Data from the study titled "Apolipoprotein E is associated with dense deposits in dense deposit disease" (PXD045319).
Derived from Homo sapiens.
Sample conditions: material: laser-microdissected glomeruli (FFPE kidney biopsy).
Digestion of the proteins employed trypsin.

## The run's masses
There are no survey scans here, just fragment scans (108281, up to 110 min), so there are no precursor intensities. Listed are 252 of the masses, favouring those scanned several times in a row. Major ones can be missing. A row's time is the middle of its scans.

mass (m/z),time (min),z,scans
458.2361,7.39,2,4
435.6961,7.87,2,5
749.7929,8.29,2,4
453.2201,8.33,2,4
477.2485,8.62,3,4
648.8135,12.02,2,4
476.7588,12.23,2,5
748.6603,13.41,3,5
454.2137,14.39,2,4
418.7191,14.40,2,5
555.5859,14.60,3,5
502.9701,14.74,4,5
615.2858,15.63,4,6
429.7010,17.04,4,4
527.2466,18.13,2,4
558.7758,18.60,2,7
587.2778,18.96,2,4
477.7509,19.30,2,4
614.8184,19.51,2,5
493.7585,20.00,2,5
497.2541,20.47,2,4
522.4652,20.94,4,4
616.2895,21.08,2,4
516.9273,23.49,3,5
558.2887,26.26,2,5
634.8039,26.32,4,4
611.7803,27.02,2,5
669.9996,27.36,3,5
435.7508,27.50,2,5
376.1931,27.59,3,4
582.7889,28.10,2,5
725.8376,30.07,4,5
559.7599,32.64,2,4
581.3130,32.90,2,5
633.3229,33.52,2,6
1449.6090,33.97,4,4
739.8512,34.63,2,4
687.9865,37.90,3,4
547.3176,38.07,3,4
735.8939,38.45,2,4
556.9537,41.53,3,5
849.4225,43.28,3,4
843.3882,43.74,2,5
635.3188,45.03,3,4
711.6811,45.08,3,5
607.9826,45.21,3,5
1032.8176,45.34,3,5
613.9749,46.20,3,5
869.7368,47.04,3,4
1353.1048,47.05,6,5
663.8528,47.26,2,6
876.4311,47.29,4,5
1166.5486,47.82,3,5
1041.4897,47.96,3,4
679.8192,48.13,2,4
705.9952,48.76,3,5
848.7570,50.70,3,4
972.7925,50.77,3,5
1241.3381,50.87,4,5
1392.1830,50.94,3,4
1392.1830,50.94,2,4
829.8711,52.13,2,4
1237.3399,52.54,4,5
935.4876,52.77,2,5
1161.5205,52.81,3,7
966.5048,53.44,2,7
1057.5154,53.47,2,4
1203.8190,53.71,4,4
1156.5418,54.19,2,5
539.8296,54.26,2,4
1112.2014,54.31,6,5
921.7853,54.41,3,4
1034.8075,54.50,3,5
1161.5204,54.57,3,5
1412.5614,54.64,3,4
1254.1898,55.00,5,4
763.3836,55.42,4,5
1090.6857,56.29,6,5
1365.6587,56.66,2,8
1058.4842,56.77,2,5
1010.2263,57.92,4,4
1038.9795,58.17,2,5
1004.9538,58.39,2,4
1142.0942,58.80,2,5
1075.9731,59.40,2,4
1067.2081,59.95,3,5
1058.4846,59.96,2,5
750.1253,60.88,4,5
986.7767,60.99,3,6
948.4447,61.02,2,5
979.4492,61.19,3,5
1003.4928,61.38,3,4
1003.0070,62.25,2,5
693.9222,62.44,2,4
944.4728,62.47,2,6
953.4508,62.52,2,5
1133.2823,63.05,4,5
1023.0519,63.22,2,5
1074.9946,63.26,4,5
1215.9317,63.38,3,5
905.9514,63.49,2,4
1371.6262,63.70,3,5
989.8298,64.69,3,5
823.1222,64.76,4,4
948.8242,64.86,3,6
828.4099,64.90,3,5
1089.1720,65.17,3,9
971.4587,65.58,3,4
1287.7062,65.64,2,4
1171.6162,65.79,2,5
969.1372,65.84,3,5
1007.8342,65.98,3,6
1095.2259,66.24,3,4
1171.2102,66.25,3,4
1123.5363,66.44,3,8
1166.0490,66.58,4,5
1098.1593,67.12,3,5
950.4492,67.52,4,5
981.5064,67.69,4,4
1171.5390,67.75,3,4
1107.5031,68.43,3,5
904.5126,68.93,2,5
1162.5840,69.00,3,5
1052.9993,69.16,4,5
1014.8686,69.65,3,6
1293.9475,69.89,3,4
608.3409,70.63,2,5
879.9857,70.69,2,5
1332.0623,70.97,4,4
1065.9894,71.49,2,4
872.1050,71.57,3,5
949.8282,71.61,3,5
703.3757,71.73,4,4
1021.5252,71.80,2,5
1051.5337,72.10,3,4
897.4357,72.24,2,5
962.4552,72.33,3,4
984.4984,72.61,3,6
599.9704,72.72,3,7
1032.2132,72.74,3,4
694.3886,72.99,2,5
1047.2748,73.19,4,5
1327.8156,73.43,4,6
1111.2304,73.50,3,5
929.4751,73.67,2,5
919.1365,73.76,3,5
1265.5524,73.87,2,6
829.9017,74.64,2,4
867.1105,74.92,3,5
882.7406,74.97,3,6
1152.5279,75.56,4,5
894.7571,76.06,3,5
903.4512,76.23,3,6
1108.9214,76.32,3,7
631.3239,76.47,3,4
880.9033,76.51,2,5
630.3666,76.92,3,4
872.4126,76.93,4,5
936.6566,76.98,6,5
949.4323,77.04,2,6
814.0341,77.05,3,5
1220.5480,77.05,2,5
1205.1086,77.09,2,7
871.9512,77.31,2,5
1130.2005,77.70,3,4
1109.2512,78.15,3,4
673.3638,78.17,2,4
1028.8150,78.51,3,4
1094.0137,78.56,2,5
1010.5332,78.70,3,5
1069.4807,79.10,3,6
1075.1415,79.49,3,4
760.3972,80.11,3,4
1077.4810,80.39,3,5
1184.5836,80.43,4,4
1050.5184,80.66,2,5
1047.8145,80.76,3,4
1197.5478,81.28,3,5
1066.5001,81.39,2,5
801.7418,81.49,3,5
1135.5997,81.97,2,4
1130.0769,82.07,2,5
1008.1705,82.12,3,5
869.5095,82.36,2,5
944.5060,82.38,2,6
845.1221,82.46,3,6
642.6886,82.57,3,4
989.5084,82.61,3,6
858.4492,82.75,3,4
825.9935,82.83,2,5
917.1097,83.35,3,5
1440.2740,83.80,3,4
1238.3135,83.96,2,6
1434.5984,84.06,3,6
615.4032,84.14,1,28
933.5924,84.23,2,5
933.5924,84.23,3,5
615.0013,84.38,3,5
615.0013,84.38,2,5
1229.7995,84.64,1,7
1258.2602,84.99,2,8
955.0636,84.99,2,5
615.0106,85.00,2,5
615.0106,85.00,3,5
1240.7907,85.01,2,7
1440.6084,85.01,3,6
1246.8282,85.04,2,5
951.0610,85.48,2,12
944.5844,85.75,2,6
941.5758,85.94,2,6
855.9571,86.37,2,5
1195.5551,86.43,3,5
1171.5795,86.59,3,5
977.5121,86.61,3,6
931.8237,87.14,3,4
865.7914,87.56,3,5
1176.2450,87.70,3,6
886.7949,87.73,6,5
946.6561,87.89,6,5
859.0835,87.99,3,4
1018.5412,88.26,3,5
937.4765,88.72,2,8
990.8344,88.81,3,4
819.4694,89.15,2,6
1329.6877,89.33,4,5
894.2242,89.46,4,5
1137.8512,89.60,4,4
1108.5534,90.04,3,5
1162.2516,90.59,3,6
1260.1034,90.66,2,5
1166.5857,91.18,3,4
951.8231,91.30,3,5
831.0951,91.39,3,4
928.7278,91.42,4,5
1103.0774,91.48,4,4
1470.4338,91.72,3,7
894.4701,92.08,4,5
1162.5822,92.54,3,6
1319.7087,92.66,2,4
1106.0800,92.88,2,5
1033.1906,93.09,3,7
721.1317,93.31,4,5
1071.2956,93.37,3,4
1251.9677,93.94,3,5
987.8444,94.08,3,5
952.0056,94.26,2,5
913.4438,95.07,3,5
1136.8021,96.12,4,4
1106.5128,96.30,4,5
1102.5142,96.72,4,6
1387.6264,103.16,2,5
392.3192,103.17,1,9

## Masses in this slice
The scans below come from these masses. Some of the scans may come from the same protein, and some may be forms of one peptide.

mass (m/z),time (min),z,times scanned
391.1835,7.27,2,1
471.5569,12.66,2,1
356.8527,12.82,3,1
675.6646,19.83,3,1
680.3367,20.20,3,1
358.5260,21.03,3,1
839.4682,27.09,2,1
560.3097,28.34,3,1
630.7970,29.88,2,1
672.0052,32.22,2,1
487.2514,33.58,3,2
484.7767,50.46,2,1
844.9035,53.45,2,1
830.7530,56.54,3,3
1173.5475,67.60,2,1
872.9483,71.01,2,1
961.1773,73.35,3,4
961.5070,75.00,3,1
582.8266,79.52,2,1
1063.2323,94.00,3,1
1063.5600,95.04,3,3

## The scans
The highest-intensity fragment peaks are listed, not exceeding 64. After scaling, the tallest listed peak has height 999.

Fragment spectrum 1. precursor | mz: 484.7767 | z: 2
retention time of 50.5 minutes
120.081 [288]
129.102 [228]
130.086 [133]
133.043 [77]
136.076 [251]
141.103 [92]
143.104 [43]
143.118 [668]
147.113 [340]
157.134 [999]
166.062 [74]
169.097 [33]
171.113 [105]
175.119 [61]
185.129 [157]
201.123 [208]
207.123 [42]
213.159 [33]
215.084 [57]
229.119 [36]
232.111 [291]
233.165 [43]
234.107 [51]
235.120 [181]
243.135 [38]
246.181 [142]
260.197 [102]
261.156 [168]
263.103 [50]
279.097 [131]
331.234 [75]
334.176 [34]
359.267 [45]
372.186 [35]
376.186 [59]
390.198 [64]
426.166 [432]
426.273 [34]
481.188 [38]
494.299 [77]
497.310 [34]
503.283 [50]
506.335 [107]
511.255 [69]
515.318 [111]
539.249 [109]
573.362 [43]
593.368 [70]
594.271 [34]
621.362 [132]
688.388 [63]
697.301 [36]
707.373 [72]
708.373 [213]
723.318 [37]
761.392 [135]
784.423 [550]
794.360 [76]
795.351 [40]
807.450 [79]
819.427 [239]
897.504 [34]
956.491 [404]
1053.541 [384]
ID: AIYDFIVK
Confidence: 99%
Source protein: Netrin-4 (NTN4, Q9HB63)
Annotation:
* 147.113 = y1
* 246.181 = y2
* 359.267 = y3
* 506.335 = y4
* 621.362 = y5
* 784.423 = y6
* 897.504 = y7
* 185.129 = b2
* 129.102 = y1-H2O
* 130.086 = y1-NH3
* 157.134 = a2
* 376.186 = internal-DFI
* 426.166 = internal-YDF
* 539.249 = internal-IYDF
* 120.081 = imm. F
* 136.076 = imm. Y

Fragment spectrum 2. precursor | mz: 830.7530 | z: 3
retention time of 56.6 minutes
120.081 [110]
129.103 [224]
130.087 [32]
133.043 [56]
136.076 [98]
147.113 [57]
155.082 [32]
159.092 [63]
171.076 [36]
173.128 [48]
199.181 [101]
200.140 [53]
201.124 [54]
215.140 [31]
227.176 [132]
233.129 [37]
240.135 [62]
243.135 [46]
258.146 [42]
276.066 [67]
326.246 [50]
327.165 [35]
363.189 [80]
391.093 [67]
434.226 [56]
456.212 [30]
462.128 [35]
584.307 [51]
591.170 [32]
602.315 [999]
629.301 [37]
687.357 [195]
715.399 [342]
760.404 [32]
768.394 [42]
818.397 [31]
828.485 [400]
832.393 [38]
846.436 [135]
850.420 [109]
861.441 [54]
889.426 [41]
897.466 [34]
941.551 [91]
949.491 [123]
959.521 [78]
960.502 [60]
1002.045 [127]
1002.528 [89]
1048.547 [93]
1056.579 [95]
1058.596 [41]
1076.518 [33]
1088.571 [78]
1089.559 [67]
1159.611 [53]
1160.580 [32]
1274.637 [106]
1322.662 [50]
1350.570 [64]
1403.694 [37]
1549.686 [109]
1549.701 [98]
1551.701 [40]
ID: AKPYEGSILEADC(cam)DILIPAASEK
Confidence: 99%
Source protein: Glutamate dehydrogenase 1, mitochondrial (GLUD1, P00367)
Annotation:
* 147.113 = y1
* 363.189 = y3
* 434.226 = y4
* 602.315 = y6
* 715.399 = y7
* 828.485 = y8
* 200.140 = b2
* 846.436 = b8
* 959.521 = b9
* 1088.571 = b10
* 1159.611 = b11
* 1274.637 = b12
* 1549.686 = b14
* 129.103 = y1-H2O
* 130.087 = y1-NH3
* 258.146 = y2-H2O
* 584.307 = y6-H2O
* 629.301 = b6-NH3
* 173.128 = internal-SI-CO
* 199.181 = internal-IL-CO
* 201.124 = internal-SI
* 215.140 = internal-LE-CO
* 227.176 = internal-IL
* 240.135 = internal-PAA
* 243.135 = internal-LE
* 276.066 = internal-DC(cam)
* 327.165 = internal-PAAS
* 391.093 = internal-DC(cam)D
* 456.212 = internal-PAASE
* 462.128 = internal-ADC(cam)D
* 133.043 = imm. C(cam)
* 136.076 = imm. Y

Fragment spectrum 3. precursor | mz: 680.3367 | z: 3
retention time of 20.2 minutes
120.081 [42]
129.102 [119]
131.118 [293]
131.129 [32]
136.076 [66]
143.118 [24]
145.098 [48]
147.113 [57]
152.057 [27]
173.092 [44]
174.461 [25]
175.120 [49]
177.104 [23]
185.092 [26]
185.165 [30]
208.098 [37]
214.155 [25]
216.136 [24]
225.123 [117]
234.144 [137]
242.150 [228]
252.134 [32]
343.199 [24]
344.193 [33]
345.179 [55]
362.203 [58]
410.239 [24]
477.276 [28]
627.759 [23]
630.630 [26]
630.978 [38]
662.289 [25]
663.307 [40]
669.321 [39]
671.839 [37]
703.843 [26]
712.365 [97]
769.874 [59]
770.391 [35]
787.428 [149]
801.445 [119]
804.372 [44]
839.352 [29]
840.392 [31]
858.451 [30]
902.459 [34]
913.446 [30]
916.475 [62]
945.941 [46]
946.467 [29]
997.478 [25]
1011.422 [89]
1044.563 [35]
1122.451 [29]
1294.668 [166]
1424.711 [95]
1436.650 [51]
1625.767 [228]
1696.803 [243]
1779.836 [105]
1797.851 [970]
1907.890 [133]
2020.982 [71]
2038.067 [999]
ID: no confident match

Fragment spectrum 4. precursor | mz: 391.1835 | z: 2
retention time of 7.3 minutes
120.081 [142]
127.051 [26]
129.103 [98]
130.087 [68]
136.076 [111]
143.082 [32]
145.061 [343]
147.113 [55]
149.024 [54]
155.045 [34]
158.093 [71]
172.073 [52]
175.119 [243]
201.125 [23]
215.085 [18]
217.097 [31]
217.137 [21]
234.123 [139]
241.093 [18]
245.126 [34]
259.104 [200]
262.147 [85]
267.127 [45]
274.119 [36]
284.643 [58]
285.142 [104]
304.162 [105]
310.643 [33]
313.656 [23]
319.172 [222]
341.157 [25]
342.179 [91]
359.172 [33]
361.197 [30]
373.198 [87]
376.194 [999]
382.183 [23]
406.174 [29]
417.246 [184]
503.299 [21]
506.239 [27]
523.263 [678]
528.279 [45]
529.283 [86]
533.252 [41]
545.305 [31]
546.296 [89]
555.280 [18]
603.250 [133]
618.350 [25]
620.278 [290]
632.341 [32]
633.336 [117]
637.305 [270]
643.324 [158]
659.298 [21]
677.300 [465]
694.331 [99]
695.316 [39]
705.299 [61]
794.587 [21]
ID: SGNFGGSR
Confidence: 99%
Source protein: Heterogeneous nuclear ribonucleoproteins A2/B1 (HNRNPA2B1, P22626)
Annotation:
* 175.119 = y1
* 319.172 = y3
* 376.194 = y4
* 523.263 = y5
* 637.305 = y6
* 694.331 = y7
* 145.061 = b2
* 259.104 = b3
* 406.174 = b4
* 158.093 = y1-NH3
* 245.126 = y2-NH3
* 359.172 = y4-NH3
* 506.239 = y5-NH3
* 620.278 = y6-NH3
* 310.643 = y6-NH3²⁺
* 677.300 = y7-NH3
* 127.051 = b2-H2O
* 241.093 = b3-H2O
* 172.073 = internal-GN
* 120.081 = imm. F

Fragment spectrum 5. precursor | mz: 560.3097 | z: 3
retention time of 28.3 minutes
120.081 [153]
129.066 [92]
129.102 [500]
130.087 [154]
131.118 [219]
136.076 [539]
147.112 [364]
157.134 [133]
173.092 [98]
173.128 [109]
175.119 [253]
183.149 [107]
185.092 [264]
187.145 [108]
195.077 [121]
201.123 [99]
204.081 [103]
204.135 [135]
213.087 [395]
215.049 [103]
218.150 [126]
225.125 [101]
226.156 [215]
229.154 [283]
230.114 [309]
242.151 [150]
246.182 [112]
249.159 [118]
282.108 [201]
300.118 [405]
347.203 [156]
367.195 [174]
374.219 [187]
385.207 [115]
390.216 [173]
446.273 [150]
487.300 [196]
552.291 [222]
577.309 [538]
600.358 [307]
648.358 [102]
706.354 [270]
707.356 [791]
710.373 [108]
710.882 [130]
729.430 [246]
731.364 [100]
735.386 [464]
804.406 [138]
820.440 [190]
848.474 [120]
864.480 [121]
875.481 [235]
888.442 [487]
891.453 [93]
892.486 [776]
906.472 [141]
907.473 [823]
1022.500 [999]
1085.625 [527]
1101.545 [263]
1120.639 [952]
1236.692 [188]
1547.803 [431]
ID: LQQSHPLSATQIQ(deam)VK
Confidence: 45%
Runners-up: LQQSHPLSATQ(deam)IQVK (prob. 40%)
Source protein: Spectrin alpha chain, non-erythrocytic 1 (SPTAN1, Q13813), if the peptide is right
Annotation, taking the likeliest candidate:
* 147.112 = y1
* 246.182 = y2
* 875.481 = y8
* 1085.625 = y10
* 242.151 = b2
* 891.453 = b8
* 129.102 = y1-H2O
* 130.087 = y1-NH3
* 229.154 = y2-NH3
* 710.373 = y13-H2O²⁺
* 710.882 = y13-NH3²⁺
* 1547.803 = y14-H2O
* 225.125 = b2-NH3

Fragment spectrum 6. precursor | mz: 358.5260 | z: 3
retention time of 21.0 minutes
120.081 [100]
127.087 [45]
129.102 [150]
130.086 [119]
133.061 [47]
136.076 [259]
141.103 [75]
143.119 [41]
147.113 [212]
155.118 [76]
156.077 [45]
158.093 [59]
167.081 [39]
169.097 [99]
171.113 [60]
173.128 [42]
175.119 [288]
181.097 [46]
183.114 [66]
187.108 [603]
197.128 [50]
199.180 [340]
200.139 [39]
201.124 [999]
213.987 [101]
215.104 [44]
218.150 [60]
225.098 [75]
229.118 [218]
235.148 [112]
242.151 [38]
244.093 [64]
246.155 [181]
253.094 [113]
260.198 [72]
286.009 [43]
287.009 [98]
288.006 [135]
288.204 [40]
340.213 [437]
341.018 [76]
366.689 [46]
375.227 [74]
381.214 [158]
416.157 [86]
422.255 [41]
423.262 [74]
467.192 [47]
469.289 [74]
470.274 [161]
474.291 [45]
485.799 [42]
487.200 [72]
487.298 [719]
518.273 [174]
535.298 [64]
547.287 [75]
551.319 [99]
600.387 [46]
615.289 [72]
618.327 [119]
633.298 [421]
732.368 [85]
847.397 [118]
ID: LIDVN(deam)HYAK
Confidence: 99%
Source protein: Spectrin alpha chain, non-erythrocytic 1 (SPTAN1, Q13813)
Annotation:
* 147.113 = y1
* 218.150 = y2
* 381.214 = y3
* 518.273 = y4
* 633.298 = y5
* 732.368 = y6
* 366.689 = y6²⁺
* 847.397 = y7
* 129.102 = y1-H2O
* 130.086 = y1-NH3
* 200.139 = y2-H2O
* 201.124 = y2-NH3
* 423.262 = b4-H2O
* 199.180 = a2
* 416.157 = internal-N(deam)HY
* 467.192 = internal-DVN(deam)H
* 136.076 = imm. Y

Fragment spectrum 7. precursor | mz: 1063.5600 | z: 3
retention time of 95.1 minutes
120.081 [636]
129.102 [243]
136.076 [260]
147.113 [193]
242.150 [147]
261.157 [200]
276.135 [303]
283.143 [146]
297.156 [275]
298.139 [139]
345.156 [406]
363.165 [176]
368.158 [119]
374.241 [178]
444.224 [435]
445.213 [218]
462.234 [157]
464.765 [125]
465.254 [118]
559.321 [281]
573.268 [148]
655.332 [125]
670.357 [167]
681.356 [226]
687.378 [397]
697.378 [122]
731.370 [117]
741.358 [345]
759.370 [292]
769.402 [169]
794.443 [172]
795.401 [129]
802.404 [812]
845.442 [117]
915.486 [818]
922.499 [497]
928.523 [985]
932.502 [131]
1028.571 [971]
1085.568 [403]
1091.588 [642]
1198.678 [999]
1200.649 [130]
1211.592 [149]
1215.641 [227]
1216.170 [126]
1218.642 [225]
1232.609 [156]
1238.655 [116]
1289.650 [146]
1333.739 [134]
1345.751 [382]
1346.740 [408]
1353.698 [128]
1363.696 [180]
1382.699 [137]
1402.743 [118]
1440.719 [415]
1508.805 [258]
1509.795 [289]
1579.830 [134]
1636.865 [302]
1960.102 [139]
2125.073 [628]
ID: FQSVPAQ(deam)PGQTSPLLQYFGILLDQGQLNK
Confidence: 95%
Source protein: Clathrin heavy chain 1 (CLTC, Q00610)
Annotation:
* 147.113 = y1
* 261.157 = y2
* 374.241 = y3
* 559.321 = y5
* 687.378 = y6
* 802.404 = y7
* 915.486 = y8
* 1028.571 = y9
* 1198.678 = y11
* 1345.751 = y12
* 1508.805 = y13
* 1636.865 = y14
* 1960.102 = y17
* 1215.641 = y22²⁺
* 276.135 = b2
* 363.165 = b3
* 462.234 = b4
* 759.370 = b7
* 129.102 = y1-H2O
* 670.357 = y6-NH3
* 345.156 = b3-H2O
* 444.224 = b4-H2O
* 445.213 = b4-NH3
* 741.358 = b7-H2O
* 731.370 = a7
* 242.150 = internal-LQ
* 298.139 = internal-PAQ(deam)
* 368.158 = internal-YFG
* 120.081 = imm. F
* 136.076 = imm. Y

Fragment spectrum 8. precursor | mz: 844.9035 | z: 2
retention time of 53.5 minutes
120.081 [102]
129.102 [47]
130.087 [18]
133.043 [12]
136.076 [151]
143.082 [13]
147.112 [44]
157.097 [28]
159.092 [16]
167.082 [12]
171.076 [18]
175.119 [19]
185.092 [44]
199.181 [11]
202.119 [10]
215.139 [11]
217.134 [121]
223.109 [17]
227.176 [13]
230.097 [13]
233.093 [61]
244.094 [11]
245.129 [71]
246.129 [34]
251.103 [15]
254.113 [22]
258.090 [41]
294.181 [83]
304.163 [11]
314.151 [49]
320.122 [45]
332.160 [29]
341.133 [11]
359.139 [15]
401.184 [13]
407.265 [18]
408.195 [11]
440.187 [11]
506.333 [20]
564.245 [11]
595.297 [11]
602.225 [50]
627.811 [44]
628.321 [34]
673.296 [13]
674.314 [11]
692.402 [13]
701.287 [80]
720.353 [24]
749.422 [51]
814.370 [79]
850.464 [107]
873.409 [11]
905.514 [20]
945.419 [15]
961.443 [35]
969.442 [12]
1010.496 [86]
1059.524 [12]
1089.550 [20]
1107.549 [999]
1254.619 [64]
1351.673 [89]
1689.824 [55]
ID: YSSPFPC(cam)TGGEVIFK
Confidence: 99%
Source protein: Netrin-4 (NTN4, Q9HB63)
Annotation:
* 147.112 = y1
* 294.181 = y2
* 407.265 = y3
* 506.333 = y4
* 692.402 = y6
* 749.422 = y7
* 850.464 = y8
* 1010.496 = y9
* 1107.549 = y10
* 1254.619 = y11
* 627.811 = y11²⁺
* 1351.673 = y12
* 251.103 = b2
* 129.102 = y1-H2O
* 130.087 = y1-NH3
* 1089.550 = y10-H2O
* 233.093 = b2-H2O
* 320.122 = b3-H2O
* 564.245 = b5-H2O
* 223.109 = a2
* 157.097 = internal-SP-CO
* 167.082 = internal-SP-H2O
* 185.092 = internal-SP
* 217.134 = internal-PF-CO
* 230.097 = internal-PC(cam)-CO
* 244.094 = internal-GGE
* 245.129 = internal-PF
* 258.090 = internal-PC(cam)
* 314.151 = internal-SPF-H2O
* 332.160 = internal-SPF
* 359.139 = internal-PC(cam)T
* 602.225 = internal-PC(cam)TGGE
* 120.081 = imm. F
* 133.043 = imm. C(cam)
* 136.076 = imm. Y

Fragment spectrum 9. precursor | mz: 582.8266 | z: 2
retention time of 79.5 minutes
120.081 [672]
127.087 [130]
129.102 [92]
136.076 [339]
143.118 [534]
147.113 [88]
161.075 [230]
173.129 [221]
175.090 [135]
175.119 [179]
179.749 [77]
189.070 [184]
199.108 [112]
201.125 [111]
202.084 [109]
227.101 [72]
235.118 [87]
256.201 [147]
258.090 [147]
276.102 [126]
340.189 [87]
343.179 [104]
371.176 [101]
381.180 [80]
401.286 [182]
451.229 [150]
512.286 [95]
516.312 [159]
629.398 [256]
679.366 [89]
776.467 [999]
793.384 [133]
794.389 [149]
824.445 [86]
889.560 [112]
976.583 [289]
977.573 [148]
ID: GMSIFLDILR
Confidence: 99%
Source protein: N-terminal EF-hand calcium-binding protein 1 (NECAB1, Q8N987)
Annotation:
* 175.119 = y1
* 401.286 = y3
* 516.312 = y4
* 629.398 = y5
* 776.467 = y6
* 976.583 = y8
* 189.070 = b2
* 276.102 = b3
* 258.090 = b3-H2O
* 371.176 = b4-H2O
* 161.075 = a2
* 173.129 = internal-SI-CO
* 201.125 = internal-SI
* 120.081 = imm. F

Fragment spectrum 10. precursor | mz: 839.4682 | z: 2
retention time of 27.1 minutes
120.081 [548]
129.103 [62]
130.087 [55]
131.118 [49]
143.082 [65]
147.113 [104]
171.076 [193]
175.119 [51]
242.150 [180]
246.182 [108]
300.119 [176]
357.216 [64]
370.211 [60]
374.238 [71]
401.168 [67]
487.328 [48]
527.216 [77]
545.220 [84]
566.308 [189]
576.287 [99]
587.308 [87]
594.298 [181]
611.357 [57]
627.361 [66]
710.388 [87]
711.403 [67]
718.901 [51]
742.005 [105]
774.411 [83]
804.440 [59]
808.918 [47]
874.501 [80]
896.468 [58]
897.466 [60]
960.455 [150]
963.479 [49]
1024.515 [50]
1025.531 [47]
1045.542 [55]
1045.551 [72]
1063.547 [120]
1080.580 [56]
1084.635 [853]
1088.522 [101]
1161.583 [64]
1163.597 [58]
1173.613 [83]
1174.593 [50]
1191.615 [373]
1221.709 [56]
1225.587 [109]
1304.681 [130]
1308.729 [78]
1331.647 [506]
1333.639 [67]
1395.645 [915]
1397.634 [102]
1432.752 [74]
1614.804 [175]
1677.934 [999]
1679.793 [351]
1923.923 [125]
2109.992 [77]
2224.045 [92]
ID: LQQSHPLSATQIQVK
Confidence: 99%
Source protein: Spectrin alpha chain, non-erythrocytic 1 (SPTAN1, Q13813)
Annotation:
* 147.113 = y1
* 246.182 = y2
* 374.238 = y3
* 487.328 = y4
* 874.501 = y8
* 1084.635 = y10
* 1221.709 = y11
* 611.357 = y11²⁺
* 1308.729 = y12
* 718.901 = y13²⁺
* 242.150 = b2
* 370.211 = b3
* 594.298 = b5
* 804.440 = b7
* 1063.547 = b10
* 1191.615 = b11
* 1304.681 = b12
* 1432.752 = b13
* 129.103 = y1-H2O
* 130.087 = y1-NH3
* 357.216 = y3-NH3
* 710.388 = y13-NH3²⁺
* 774.411 = y14-NH3²⁺
* 576.287 = b5-H2O
* 1045.542 = b10-H2O
* 1173.613 = b11-H2O
* 1174.593 = b11-NH3
* 587.308 = b11-H2O²⁺
* 566.308 = a5
* 1677.934 = p

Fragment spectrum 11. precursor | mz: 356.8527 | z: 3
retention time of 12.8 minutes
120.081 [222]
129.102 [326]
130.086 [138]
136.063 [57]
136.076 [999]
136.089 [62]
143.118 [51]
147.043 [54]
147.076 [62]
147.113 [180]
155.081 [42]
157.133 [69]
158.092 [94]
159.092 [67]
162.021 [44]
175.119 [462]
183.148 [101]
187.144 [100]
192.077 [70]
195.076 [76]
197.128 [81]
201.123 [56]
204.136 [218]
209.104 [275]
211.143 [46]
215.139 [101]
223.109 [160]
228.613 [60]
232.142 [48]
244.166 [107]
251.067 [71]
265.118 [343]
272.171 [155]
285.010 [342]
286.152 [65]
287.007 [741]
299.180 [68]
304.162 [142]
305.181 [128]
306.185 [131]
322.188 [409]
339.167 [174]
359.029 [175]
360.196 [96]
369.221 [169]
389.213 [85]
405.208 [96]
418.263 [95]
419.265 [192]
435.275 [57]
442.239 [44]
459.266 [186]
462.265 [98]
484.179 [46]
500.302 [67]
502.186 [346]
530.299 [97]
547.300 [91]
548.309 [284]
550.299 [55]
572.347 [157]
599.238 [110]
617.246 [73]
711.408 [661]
ID: AHLLDNTER
Confidence: 99%
Source protein: Vesicle transport through interaction with t-SNAREs homolog 1A (VTI1A, Q96AJ9)
Annotation:
* 175.119 = y1
* 304.162 = y2
* 405.208 = y3
* 209.104 = b2
* 322.188 = b3
* 435.275 = b4
* 550.299 = b5
* 158.092 = y1-NH3
* 286.152 = y2-H2O

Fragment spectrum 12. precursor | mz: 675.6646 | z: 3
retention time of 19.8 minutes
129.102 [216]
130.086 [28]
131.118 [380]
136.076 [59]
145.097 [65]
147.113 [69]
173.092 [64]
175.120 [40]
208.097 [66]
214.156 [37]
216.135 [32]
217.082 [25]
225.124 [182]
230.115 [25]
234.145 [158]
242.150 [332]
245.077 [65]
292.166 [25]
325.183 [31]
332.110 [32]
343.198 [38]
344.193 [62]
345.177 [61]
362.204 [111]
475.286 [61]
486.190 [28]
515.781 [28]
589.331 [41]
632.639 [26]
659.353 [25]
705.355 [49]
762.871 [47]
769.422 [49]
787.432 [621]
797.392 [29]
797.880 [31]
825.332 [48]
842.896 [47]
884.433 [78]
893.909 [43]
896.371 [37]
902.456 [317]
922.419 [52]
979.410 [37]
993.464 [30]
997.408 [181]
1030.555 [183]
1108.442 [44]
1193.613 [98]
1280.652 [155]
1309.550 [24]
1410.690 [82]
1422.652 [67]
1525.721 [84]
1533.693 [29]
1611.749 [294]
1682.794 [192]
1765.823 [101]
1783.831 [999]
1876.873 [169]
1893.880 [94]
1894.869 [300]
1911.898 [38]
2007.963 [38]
ID: LQTASDESYKDPTNIQSK
Confidence: 99%
Source protein: Spectrin alpha chain, non-erythrocytic 1 (SPTAN1, Q13813)
Annotation:
* 147.113 = y1
* 234.145 = y2
* 362.204 = y3
* 475.286 = y4
* 589.331 = y5
* 787.432 = y7
* 902.456 = y8
* 1030.555 = y9
* 515.781 = y9²⁺
* 1193.613 = y10
* 1280.652 = y11
* 705.355 = y12²⁺
* 1611.749 = y14
* 1682.794 = y15
* 1783.831 = y16
* 1911.898 = y17
* 242.150 = b2
* 343.198 = b3
* 129.102 = y1-H2O
* 130.086 = y1-NH3
* 216.135 = y2-H2O
* 344.193 = y3-H2O
* 345.177 = y3-NH3
* 173.092 = y3-NH3²⁺
* 769.422 = y7-H2O
* 1765.823 = y16-H2O
* 1893.880 = y17-H2O
* 1894.869 = y17-NH3
* 225.124 = b2-NH3
* 325.183 = b3-H2O
* 214.156 = a2
* 217.082 = internal-ES
* 230.115 = internal-QT
* 245.077 = internal-DE
* 292.166 = internal-YK
* 332.110 = internal-SDE
* 136.076 = imm. Y

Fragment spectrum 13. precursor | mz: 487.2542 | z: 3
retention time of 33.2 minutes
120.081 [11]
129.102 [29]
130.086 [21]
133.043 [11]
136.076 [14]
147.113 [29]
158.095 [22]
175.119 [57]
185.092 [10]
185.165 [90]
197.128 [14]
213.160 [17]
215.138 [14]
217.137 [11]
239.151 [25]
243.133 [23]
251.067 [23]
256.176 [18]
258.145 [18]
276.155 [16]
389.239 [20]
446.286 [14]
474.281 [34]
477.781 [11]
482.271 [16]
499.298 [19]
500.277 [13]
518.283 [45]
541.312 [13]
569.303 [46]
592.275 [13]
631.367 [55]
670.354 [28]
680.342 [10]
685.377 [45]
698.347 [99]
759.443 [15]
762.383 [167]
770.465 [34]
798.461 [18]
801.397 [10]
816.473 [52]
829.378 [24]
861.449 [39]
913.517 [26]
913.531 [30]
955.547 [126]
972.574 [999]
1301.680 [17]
ID: VRPSEEMLELEK
Confidence: 99%
Source protein: PALM2-AKAP2 fusion protein (PALM2AKAP2, Q9Y2D5)
Annotation:
* 147.113 = y1
* 276.155 = y2
* 389.239 = y3
* 518.283 = y4
* 631.367 = y5
* 256.176 = b2
* 569.303 = b5
* 698.347 = b6
* 129.102 = y1-H2O
* 130.086 = y1-NH3
* 258.145 = y2-H2O
* 239.151 = b2-NH3
* 120.081 = b2-NH3²⁺
* 680.342 = b6-H2O
* 541.312 = a5
* 670.354 = a6
Likely also present: RGFIPNIR (2+), giving y1 175.119, b4 474.281, y4 499.298, b6 685.377, b7 798.461, y7 816.473

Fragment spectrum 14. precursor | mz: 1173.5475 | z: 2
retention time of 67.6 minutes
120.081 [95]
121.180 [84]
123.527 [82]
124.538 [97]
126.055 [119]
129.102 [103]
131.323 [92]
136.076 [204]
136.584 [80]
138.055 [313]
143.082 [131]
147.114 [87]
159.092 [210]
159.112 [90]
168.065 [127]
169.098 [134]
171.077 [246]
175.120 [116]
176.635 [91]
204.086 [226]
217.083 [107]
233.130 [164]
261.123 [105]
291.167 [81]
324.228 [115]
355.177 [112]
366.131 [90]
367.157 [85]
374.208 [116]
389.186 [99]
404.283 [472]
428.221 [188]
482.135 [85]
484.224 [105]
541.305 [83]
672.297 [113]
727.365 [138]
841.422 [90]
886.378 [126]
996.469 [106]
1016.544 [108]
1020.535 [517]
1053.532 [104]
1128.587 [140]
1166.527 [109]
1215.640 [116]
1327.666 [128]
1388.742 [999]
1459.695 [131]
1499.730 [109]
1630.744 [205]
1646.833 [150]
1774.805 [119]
ID: SEPAWEWEDAQGFSALLHSGK with an M+1 precursor
Confidence: 90%
Source protein: Netrin-4 (NTN4, Q9HB63)
Annotation:
* 147.114 = y1
* 291.167 = y3
* 428.221 = y4
* 541.305 = y5
* 1016.544 = y10
* 1215.640 = y12
* 1459.695 = y14
* 1774.805 = y16
* 217.083 = b2
* 886.378 = b7
* 129.102 = y1-H2O
* 367.157 = b4-H2O
* 120.081 = imm. F
* 159.092 = imm. W

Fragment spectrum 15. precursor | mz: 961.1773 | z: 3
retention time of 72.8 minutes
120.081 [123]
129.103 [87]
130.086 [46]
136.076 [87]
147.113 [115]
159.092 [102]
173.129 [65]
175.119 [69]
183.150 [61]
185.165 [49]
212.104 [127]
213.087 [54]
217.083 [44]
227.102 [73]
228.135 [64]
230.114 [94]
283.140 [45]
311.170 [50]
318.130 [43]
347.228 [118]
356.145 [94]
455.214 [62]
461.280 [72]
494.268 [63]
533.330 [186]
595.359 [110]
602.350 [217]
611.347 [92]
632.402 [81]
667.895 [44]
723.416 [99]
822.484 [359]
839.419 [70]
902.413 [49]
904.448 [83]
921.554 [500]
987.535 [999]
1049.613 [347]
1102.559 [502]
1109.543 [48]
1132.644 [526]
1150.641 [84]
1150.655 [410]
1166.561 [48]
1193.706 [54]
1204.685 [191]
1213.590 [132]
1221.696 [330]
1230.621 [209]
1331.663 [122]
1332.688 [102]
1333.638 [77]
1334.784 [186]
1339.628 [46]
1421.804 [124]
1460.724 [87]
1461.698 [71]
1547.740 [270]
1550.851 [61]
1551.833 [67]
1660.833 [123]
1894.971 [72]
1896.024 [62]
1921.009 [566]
ID: RPLIDQVVQTALSETQDPEEVSVTVK
Confidence: 99%
Source protein: Clathrin heavy chain 1 (CLTC, Q00610)
Annotation:
* 147.113 = y1
* 347.228 = y3
* 533.330 = y5
* 632.402 = y6
* 987.535 = y9
* 494.268 = y9²⁺
* 1102.559 = y10
* 1230.621 = y11
* 1331.663 = y12
* 1460.724 = y13
* 1547.740 = y14
* 1660.833 = y15
* 595.359 = b5
* 723.416 = b6
* 822.484 = b7
* 921.554 = b8
* 461.280 = b8²⁺
* 1049.613 = b9
* 1150.655 = b10
* 1221.696 = b11
* 611.347 = b11²⁺
* 1334.784 = b12
* 667.895 = b12²⁺
* 1421.804 = b13
* 1550.851 = b14
* 1894.971 = b17
* 129.103 = y1-H2O
* 130.086 = y1-NH3
* 1213.590 = y11-NH3
* 175.119 = b3-H2O²⁺
* 1132.644 = b10-H2O
* 1204.685 = b11-NH3
* 602.350 = b11-H2O²⁺
* 1193.706 = a11
* 212.104 = internal-QT-H2O
* 213.087 = internal-DP
* 217.083 = internal-SE
* 227.102 = internal-PE
* 228.135 = internal-QV
* 230.114 = internal-QT
* 318.130 = internal-SET
* 356.145 = internal-PEE
* 455.214 = internal-PEEV

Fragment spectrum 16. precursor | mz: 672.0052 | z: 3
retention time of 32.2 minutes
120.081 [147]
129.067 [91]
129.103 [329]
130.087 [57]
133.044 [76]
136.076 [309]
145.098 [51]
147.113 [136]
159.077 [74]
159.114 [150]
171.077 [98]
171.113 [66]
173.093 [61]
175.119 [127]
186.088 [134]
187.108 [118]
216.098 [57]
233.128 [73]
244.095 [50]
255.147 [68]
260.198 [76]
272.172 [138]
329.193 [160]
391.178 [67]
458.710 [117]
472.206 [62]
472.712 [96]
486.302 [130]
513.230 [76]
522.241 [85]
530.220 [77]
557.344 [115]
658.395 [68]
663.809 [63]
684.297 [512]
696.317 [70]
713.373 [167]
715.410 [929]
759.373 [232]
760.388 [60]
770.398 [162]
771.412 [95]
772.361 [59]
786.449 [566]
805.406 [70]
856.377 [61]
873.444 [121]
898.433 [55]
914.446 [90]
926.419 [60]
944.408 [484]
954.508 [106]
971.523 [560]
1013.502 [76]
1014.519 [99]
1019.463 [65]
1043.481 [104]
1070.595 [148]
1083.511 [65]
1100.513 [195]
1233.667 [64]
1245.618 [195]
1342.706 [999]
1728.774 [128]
ID: KN(deam)GN(deam)GGPGPYVGQAGTATLPR
Confidence: 95%
Source protein: Catenin delta-1 (CTNND1, O60716)
Annotation:
* 175.119 = y1
* 272.172 = y2
* 486.302 = y4
* 557.344 = y5
* 658.395 = y6
* 715.410 = y7
* 786.449 = y8
* 971.523 = y10
* 1070.595 = y11
* 1233.667 = y12
* 771.412 = y16²⁺
* 530.220 = b6
* 684.297 = b8
* 391.178 = b9²⁺
* 944.408 = b10
* 472.712 = b10²⁺
* 1043.481 = b11
* 522.241 = b11²⁺
* 1100.513 = b12
* 255.147 = y2-NH3
* 954.508 = y10-NH3
* 513.230 = b11-H2O²⁺
* 129.067 = internal-AG
* 145.098 = internal-TA-CO
* 159.077 = internal-GT
* 173.093 = internal-TA
* 186.088 = internal-GQ
* 136.076 = imm. Y

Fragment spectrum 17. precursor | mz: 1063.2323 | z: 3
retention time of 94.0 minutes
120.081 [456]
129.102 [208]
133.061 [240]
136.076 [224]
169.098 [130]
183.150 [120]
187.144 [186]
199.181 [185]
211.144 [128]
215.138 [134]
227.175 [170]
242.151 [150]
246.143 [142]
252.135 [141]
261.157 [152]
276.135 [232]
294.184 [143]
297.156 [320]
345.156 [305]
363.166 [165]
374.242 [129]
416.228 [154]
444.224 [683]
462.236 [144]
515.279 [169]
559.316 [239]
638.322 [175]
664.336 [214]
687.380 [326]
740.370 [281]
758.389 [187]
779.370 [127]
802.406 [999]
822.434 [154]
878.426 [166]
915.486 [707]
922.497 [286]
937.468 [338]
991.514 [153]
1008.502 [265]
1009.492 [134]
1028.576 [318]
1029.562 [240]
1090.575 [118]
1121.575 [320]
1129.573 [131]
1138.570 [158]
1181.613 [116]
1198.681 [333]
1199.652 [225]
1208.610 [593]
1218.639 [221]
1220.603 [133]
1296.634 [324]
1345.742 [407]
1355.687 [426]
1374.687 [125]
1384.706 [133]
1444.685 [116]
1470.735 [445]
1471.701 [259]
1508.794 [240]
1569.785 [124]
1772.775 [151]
Against scan 7, the neutral mass is about 0.98 Da lighter. The peaks in common include scan 7's y3, y5, y6, y7, y8, y9, y11 and y12. Shifted by that mass: that scan's b7 to 758.389.
ID: FQSVPAQPGQTSPLLQYFGILLDQGQLNK
Confidence: 99%
Source protein: Clathrin heavy chain 1 (CLTC, Q00610)
Annotation:
* 261.157 = y2
* 374.242 = y3
* 559.316 = y5
* 687.380 = y6
* 802.406 = y7
* 915.486 = y8
* 1028.576 = y9
* 1198.681 = y11
* 1345.742 = y12
* 276.135 = b2
* 363.166 = b3
* 462.236 = b4
* 758.389 = b7
* 129.102 = y1-H2O
* 345.156 = b3-H2O
* 444.224 = b4-H2O
* 740.370 = b7-H2O
* 169.098 = internal-PA
* 183.150 = internal-PL-CO
* 199.181 = internal-LL-CO
* 211.144 = internal-PL
* 227.175 = internal-LL
* 242.151 = internal-LQ
* 297.156 = internal-PAQ
* 120.081 = imm. F
* 136.076 = imm. Y

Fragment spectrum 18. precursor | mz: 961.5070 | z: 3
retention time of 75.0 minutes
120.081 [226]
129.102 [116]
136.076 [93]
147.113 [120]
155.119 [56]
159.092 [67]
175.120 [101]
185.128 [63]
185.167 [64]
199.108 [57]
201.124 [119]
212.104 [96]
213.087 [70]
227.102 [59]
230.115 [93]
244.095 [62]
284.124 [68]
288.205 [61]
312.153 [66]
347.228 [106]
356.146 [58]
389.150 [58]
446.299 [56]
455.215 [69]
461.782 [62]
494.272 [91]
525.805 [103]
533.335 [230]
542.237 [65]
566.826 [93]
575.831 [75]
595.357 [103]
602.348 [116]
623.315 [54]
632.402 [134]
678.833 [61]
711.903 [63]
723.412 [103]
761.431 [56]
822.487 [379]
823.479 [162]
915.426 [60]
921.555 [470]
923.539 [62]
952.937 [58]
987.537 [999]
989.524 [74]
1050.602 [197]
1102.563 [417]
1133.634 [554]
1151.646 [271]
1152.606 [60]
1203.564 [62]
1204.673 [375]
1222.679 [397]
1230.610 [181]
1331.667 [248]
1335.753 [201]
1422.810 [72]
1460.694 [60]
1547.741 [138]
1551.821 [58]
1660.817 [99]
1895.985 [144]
Compared with scan 15, this peptide measures about 0.99 Da heavier. The peaks in common include that scan's y9, y9²⁺, y10, y11, y12, y13, y14 and y15. Shifted by that mass: scan 15's b9 to 1050.602, b10 to 1151.646, b11 to 1222.679, b12 to 1335.753, b13 to 1422.810.
ID: RPLIDQVVQ(deam)TALSETQDPEEVSVTVK
Confidence: 99%
Source protein: Clathrin heavy chain 1 (CLTC, Q00610)
Annotation:
* 147.113 = y1
* 347.228 = y3
* 446.299 = y4
* 533.335 = y5
* 632.402 = y6
* 761.431 = y7
* 987.537 = y9
* 494.272 = y9²⁺
* 1102.563 = y10
* 1230.610 = y11
* 1331.667 = y12
* 1460.694 = y13
* 1547.741 = y14
* 1660.817 = y15
* 595.357 = b5
* 723.412 = b6
* 822.487 = b7
* 921.555 = b8
* 1050.602 = b9
* 525.805 = b9²⁺
* 1151.646 = b10
* 1222.679 = b11
* 1335.753 = b12
* 1422.810 = b13
* 711.903 = b13²⁺
* 1551.821 = b14
* 1895.985 = b17
* 129.102 = y1-H2O
* 175.120 = b3-H2O²⁺
* 1133.634 = b10-H2O
* 1204.673 = b11-H2O
* 185.128 = internal-AL
* 199.108 = internal-PE-CO
* 201.124 = internal-LS
* 212.104 = internal-TQ-H2O
* 213.087 = internal-DP
* 227.102 = internal-PE
* 230.115 = internal-TQ
* 244.095 = internal-DQ
* 356.146 = internal-PEE
* 455.215 = internal-PEEV

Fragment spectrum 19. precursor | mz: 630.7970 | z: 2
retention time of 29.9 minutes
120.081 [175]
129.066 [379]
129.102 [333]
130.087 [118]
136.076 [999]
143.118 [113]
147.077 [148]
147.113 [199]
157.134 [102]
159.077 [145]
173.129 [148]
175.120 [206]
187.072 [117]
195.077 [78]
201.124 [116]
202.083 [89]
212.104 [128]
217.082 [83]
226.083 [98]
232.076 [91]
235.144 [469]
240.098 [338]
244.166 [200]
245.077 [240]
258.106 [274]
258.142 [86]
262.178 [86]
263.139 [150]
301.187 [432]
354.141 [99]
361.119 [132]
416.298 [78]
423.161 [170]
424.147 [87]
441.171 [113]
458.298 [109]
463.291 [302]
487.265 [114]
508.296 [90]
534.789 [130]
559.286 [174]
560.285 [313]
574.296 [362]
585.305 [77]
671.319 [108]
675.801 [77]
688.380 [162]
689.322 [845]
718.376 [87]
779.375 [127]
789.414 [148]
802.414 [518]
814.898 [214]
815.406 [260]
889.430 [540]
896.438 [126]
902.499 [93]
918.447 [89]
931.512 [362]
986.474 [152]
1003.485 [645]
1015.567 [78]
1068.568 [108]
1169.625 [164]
ID: EQNSLDSWGPK
Confidence: 99%
Source protein: Integrin alpha-IIb (ITGA2B, P08514)
Annotation:
* 147.113 = y1
* 244.166 = y2
* 301.187 = y3
* 487.265 = y4
* 574.296 = y5
* 689.322 = y6
* 802.414 = y7
* 889.430 = y8
* 1003.485 = y9
* 258.106 = b2
* 129.102 = y1-H2O
* 130.087 = y1-NH3
* 671.319 = y6-H2O
* 240.098 = b2-H2O
* 354.141 = b3-H2O
* 441.171 = b4-H2O

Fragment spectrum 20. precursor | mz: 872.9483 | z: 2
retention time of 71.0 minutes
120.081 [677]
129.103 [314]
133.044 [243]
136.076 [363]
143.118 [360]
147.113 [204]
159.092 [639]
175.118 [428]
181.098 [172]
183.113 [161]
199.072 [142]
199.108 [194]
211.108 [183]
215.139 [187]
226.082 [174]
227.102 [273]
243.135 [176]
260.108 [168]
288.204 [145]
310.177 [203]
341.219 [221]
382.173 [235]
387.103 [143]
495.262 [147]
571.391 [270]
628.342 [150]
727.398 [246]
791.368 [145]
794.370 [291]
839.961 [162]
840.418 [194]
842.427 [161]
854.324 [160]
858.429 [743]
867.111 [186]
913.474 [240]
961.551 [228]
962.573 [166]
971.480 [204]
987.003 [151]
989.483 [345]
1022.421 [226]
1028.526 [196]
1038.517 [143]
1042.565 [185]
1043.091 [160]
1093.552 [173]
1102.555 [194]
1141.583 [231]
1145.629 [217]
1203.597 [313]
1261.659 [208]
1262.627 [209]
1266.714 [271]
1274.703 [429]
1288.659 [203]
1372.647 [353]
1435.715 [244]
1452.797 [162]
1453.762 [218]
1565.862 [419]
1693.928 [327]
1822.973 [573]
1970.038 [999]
ID: LEWLTLMPNASNLDK
Confidence: 35%
Runners-up: KQ(deam)NASLQAAITDAEQR (prob. 20%); KQN(deam)ASLQAAITDAEQR (prob. 10%)
Annotation, taking the likeliest candidate:
* 147.113 = y1
* 858.429 = y8
* 989.483 = y9
* 1102.555 = y10
* 1203.597 = y11
* 243.135 = b2
* 129.103 = y1-H2O
* 840.418 = y8-H2O
* 971.480 = y9-H2O
* 215.139 = a2
* 159.092 = imm. W

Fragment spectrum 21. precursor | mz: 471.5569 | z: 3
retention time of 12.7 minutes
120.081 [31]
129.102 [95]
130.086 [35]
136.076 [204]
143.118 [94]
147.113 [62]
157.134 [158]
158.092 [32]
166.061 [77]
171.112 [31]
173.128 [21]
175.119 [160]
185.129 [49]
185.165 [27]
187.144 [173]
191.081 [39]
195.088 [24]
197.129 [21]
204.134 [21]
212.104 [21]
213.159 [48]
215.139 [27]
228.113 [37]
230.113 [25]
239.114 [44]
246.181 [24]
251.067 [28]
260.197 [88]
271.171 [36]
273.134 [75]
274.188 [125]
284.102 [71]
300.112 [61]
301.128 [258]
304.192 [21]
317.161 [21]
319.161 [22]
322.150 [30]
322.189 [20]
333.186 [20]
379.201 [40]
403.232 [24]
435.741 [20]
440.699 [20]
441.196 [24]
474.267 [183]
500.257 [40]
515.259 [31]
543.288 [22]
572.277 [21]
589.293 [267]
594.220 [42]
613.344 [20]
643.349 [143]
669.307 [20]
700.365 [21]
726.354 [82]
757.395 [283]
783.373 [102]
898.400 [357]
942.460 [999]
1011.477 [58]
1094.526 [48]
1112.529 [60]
ID: YHTIN(deam)GHN(deam)AEVR
Confidence: 99%
Source protein: Heterogeneous nuclear ribonucleoproteins A2/B1 (HNRNPA2B1, P22626)
Annotation:
* 175.119 = y1
* 274.188 = y2
* 403.232 = y3
* 474.267 = y4
* 589.293 = y5
* 726.354 = y6
* 783.373 = y7
* 898.400 = y8
* 1011.477 = y9
* 1112.529 = y10
* 301.128 = b2
* 515.259 = b4
* 158.092 = y1-NH3
* 440.699 = y8-H2O²⁺
* 441.196 = y8-NH3²⁺
* 1094.526 = y10-H2O
* 669.307 = b6-H2O
* 273.134 = a2
* 136.076 = imm. Y

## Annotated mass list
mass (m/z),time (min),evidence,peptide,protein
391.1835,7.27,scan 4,SGNFGGSR,HNRNPA2B1
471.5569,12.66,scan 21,YHTIN(deam)GHN(deam)AEVR,HNRNPA2B1
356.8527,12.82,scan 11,AHLLDNTER,VTI1A
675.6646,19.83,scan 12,LQTASDESYKDPTNIQSK,SPTAN1
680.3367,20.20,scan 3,not assigned,-
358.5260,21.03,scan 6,LIDVN(deam)HYAK,SPTAN1
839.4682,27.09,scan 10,LQQSHPLSATQIQVK,SPTAN1
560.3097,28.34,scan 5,LQQSHPLSATQIQ(deam)VK (only a guess),"SPTAN1, if the peptide is right"
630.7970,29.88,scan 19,EQNSLDSWGPK,ITGA2B
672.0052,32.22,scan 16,KN(deam)GN(deam)GGPGPYVGQAGTATLPR,CTNND1
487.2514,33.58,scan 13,VRPSEEMLELEK,PALM2AKAP2
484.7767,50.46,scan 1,AIYDFIVK,NTN4
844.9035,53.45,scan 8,YSSPFPC(cam)TGGEVIFK,NTN4
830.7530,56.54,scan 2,AKPYEGSILEADC(cam)DILIPAASEK,GLUD1
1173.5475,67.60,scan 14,SEPAWEWEDAQGFSALLHSGK with an M+1 precursor,NTN4
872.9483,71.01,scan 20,LEWLTLMPNASNLDK (only a guess),-
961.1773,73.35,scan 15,RPLIDQVVQTALSETQDPEEVSVTVK,CLTC
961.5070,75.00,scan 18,RPLIDQVVQ(deam)TALSETQDPEEVSVTVK,CLTC
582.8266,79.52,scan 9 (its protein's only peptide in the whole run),GMSIFLDILR,NECAB1 (rests on one peptide)
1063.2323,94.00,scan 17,FQSVPAQPGQTSPLLQYFGILLDQGQLNK,CLTC
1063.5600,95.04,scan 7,FQSVPAQ(deam)PGQTSPLLQYFGILLDQGQLNK,CLTC

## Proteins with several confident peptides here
- Scans 1, 8 and 14: 3 peptides of Netrin-4 (NTN4, Q9HB63). These scans cover residues 185-199, 252-259 and 485-505 of its 628 residues.
- Scans 4 and 21: 2 peptides of Heterogeneous nuclear ribonucleoproteins A2/B1 (HNRNPA2B1, P22626). These scans cover residues 174-185 and 318-325 of its 353 residues.
- Scans 6, 10 and 12: 3 peptides of Spectrin alpha chain, non-erythrocytic 1 (SPTAN1, Q13813). These scans cover residues 321-335, 638-646 and 1571-1588 of its 2472 residues. Scan 5 may belong here too.
- Scans 7, 15, 17 and 18: 2 peptides of Clathrin heavy chain 1 (CLTC, Q00610). These scans cover residues 401-429 and 968-993 of its 1675 residues.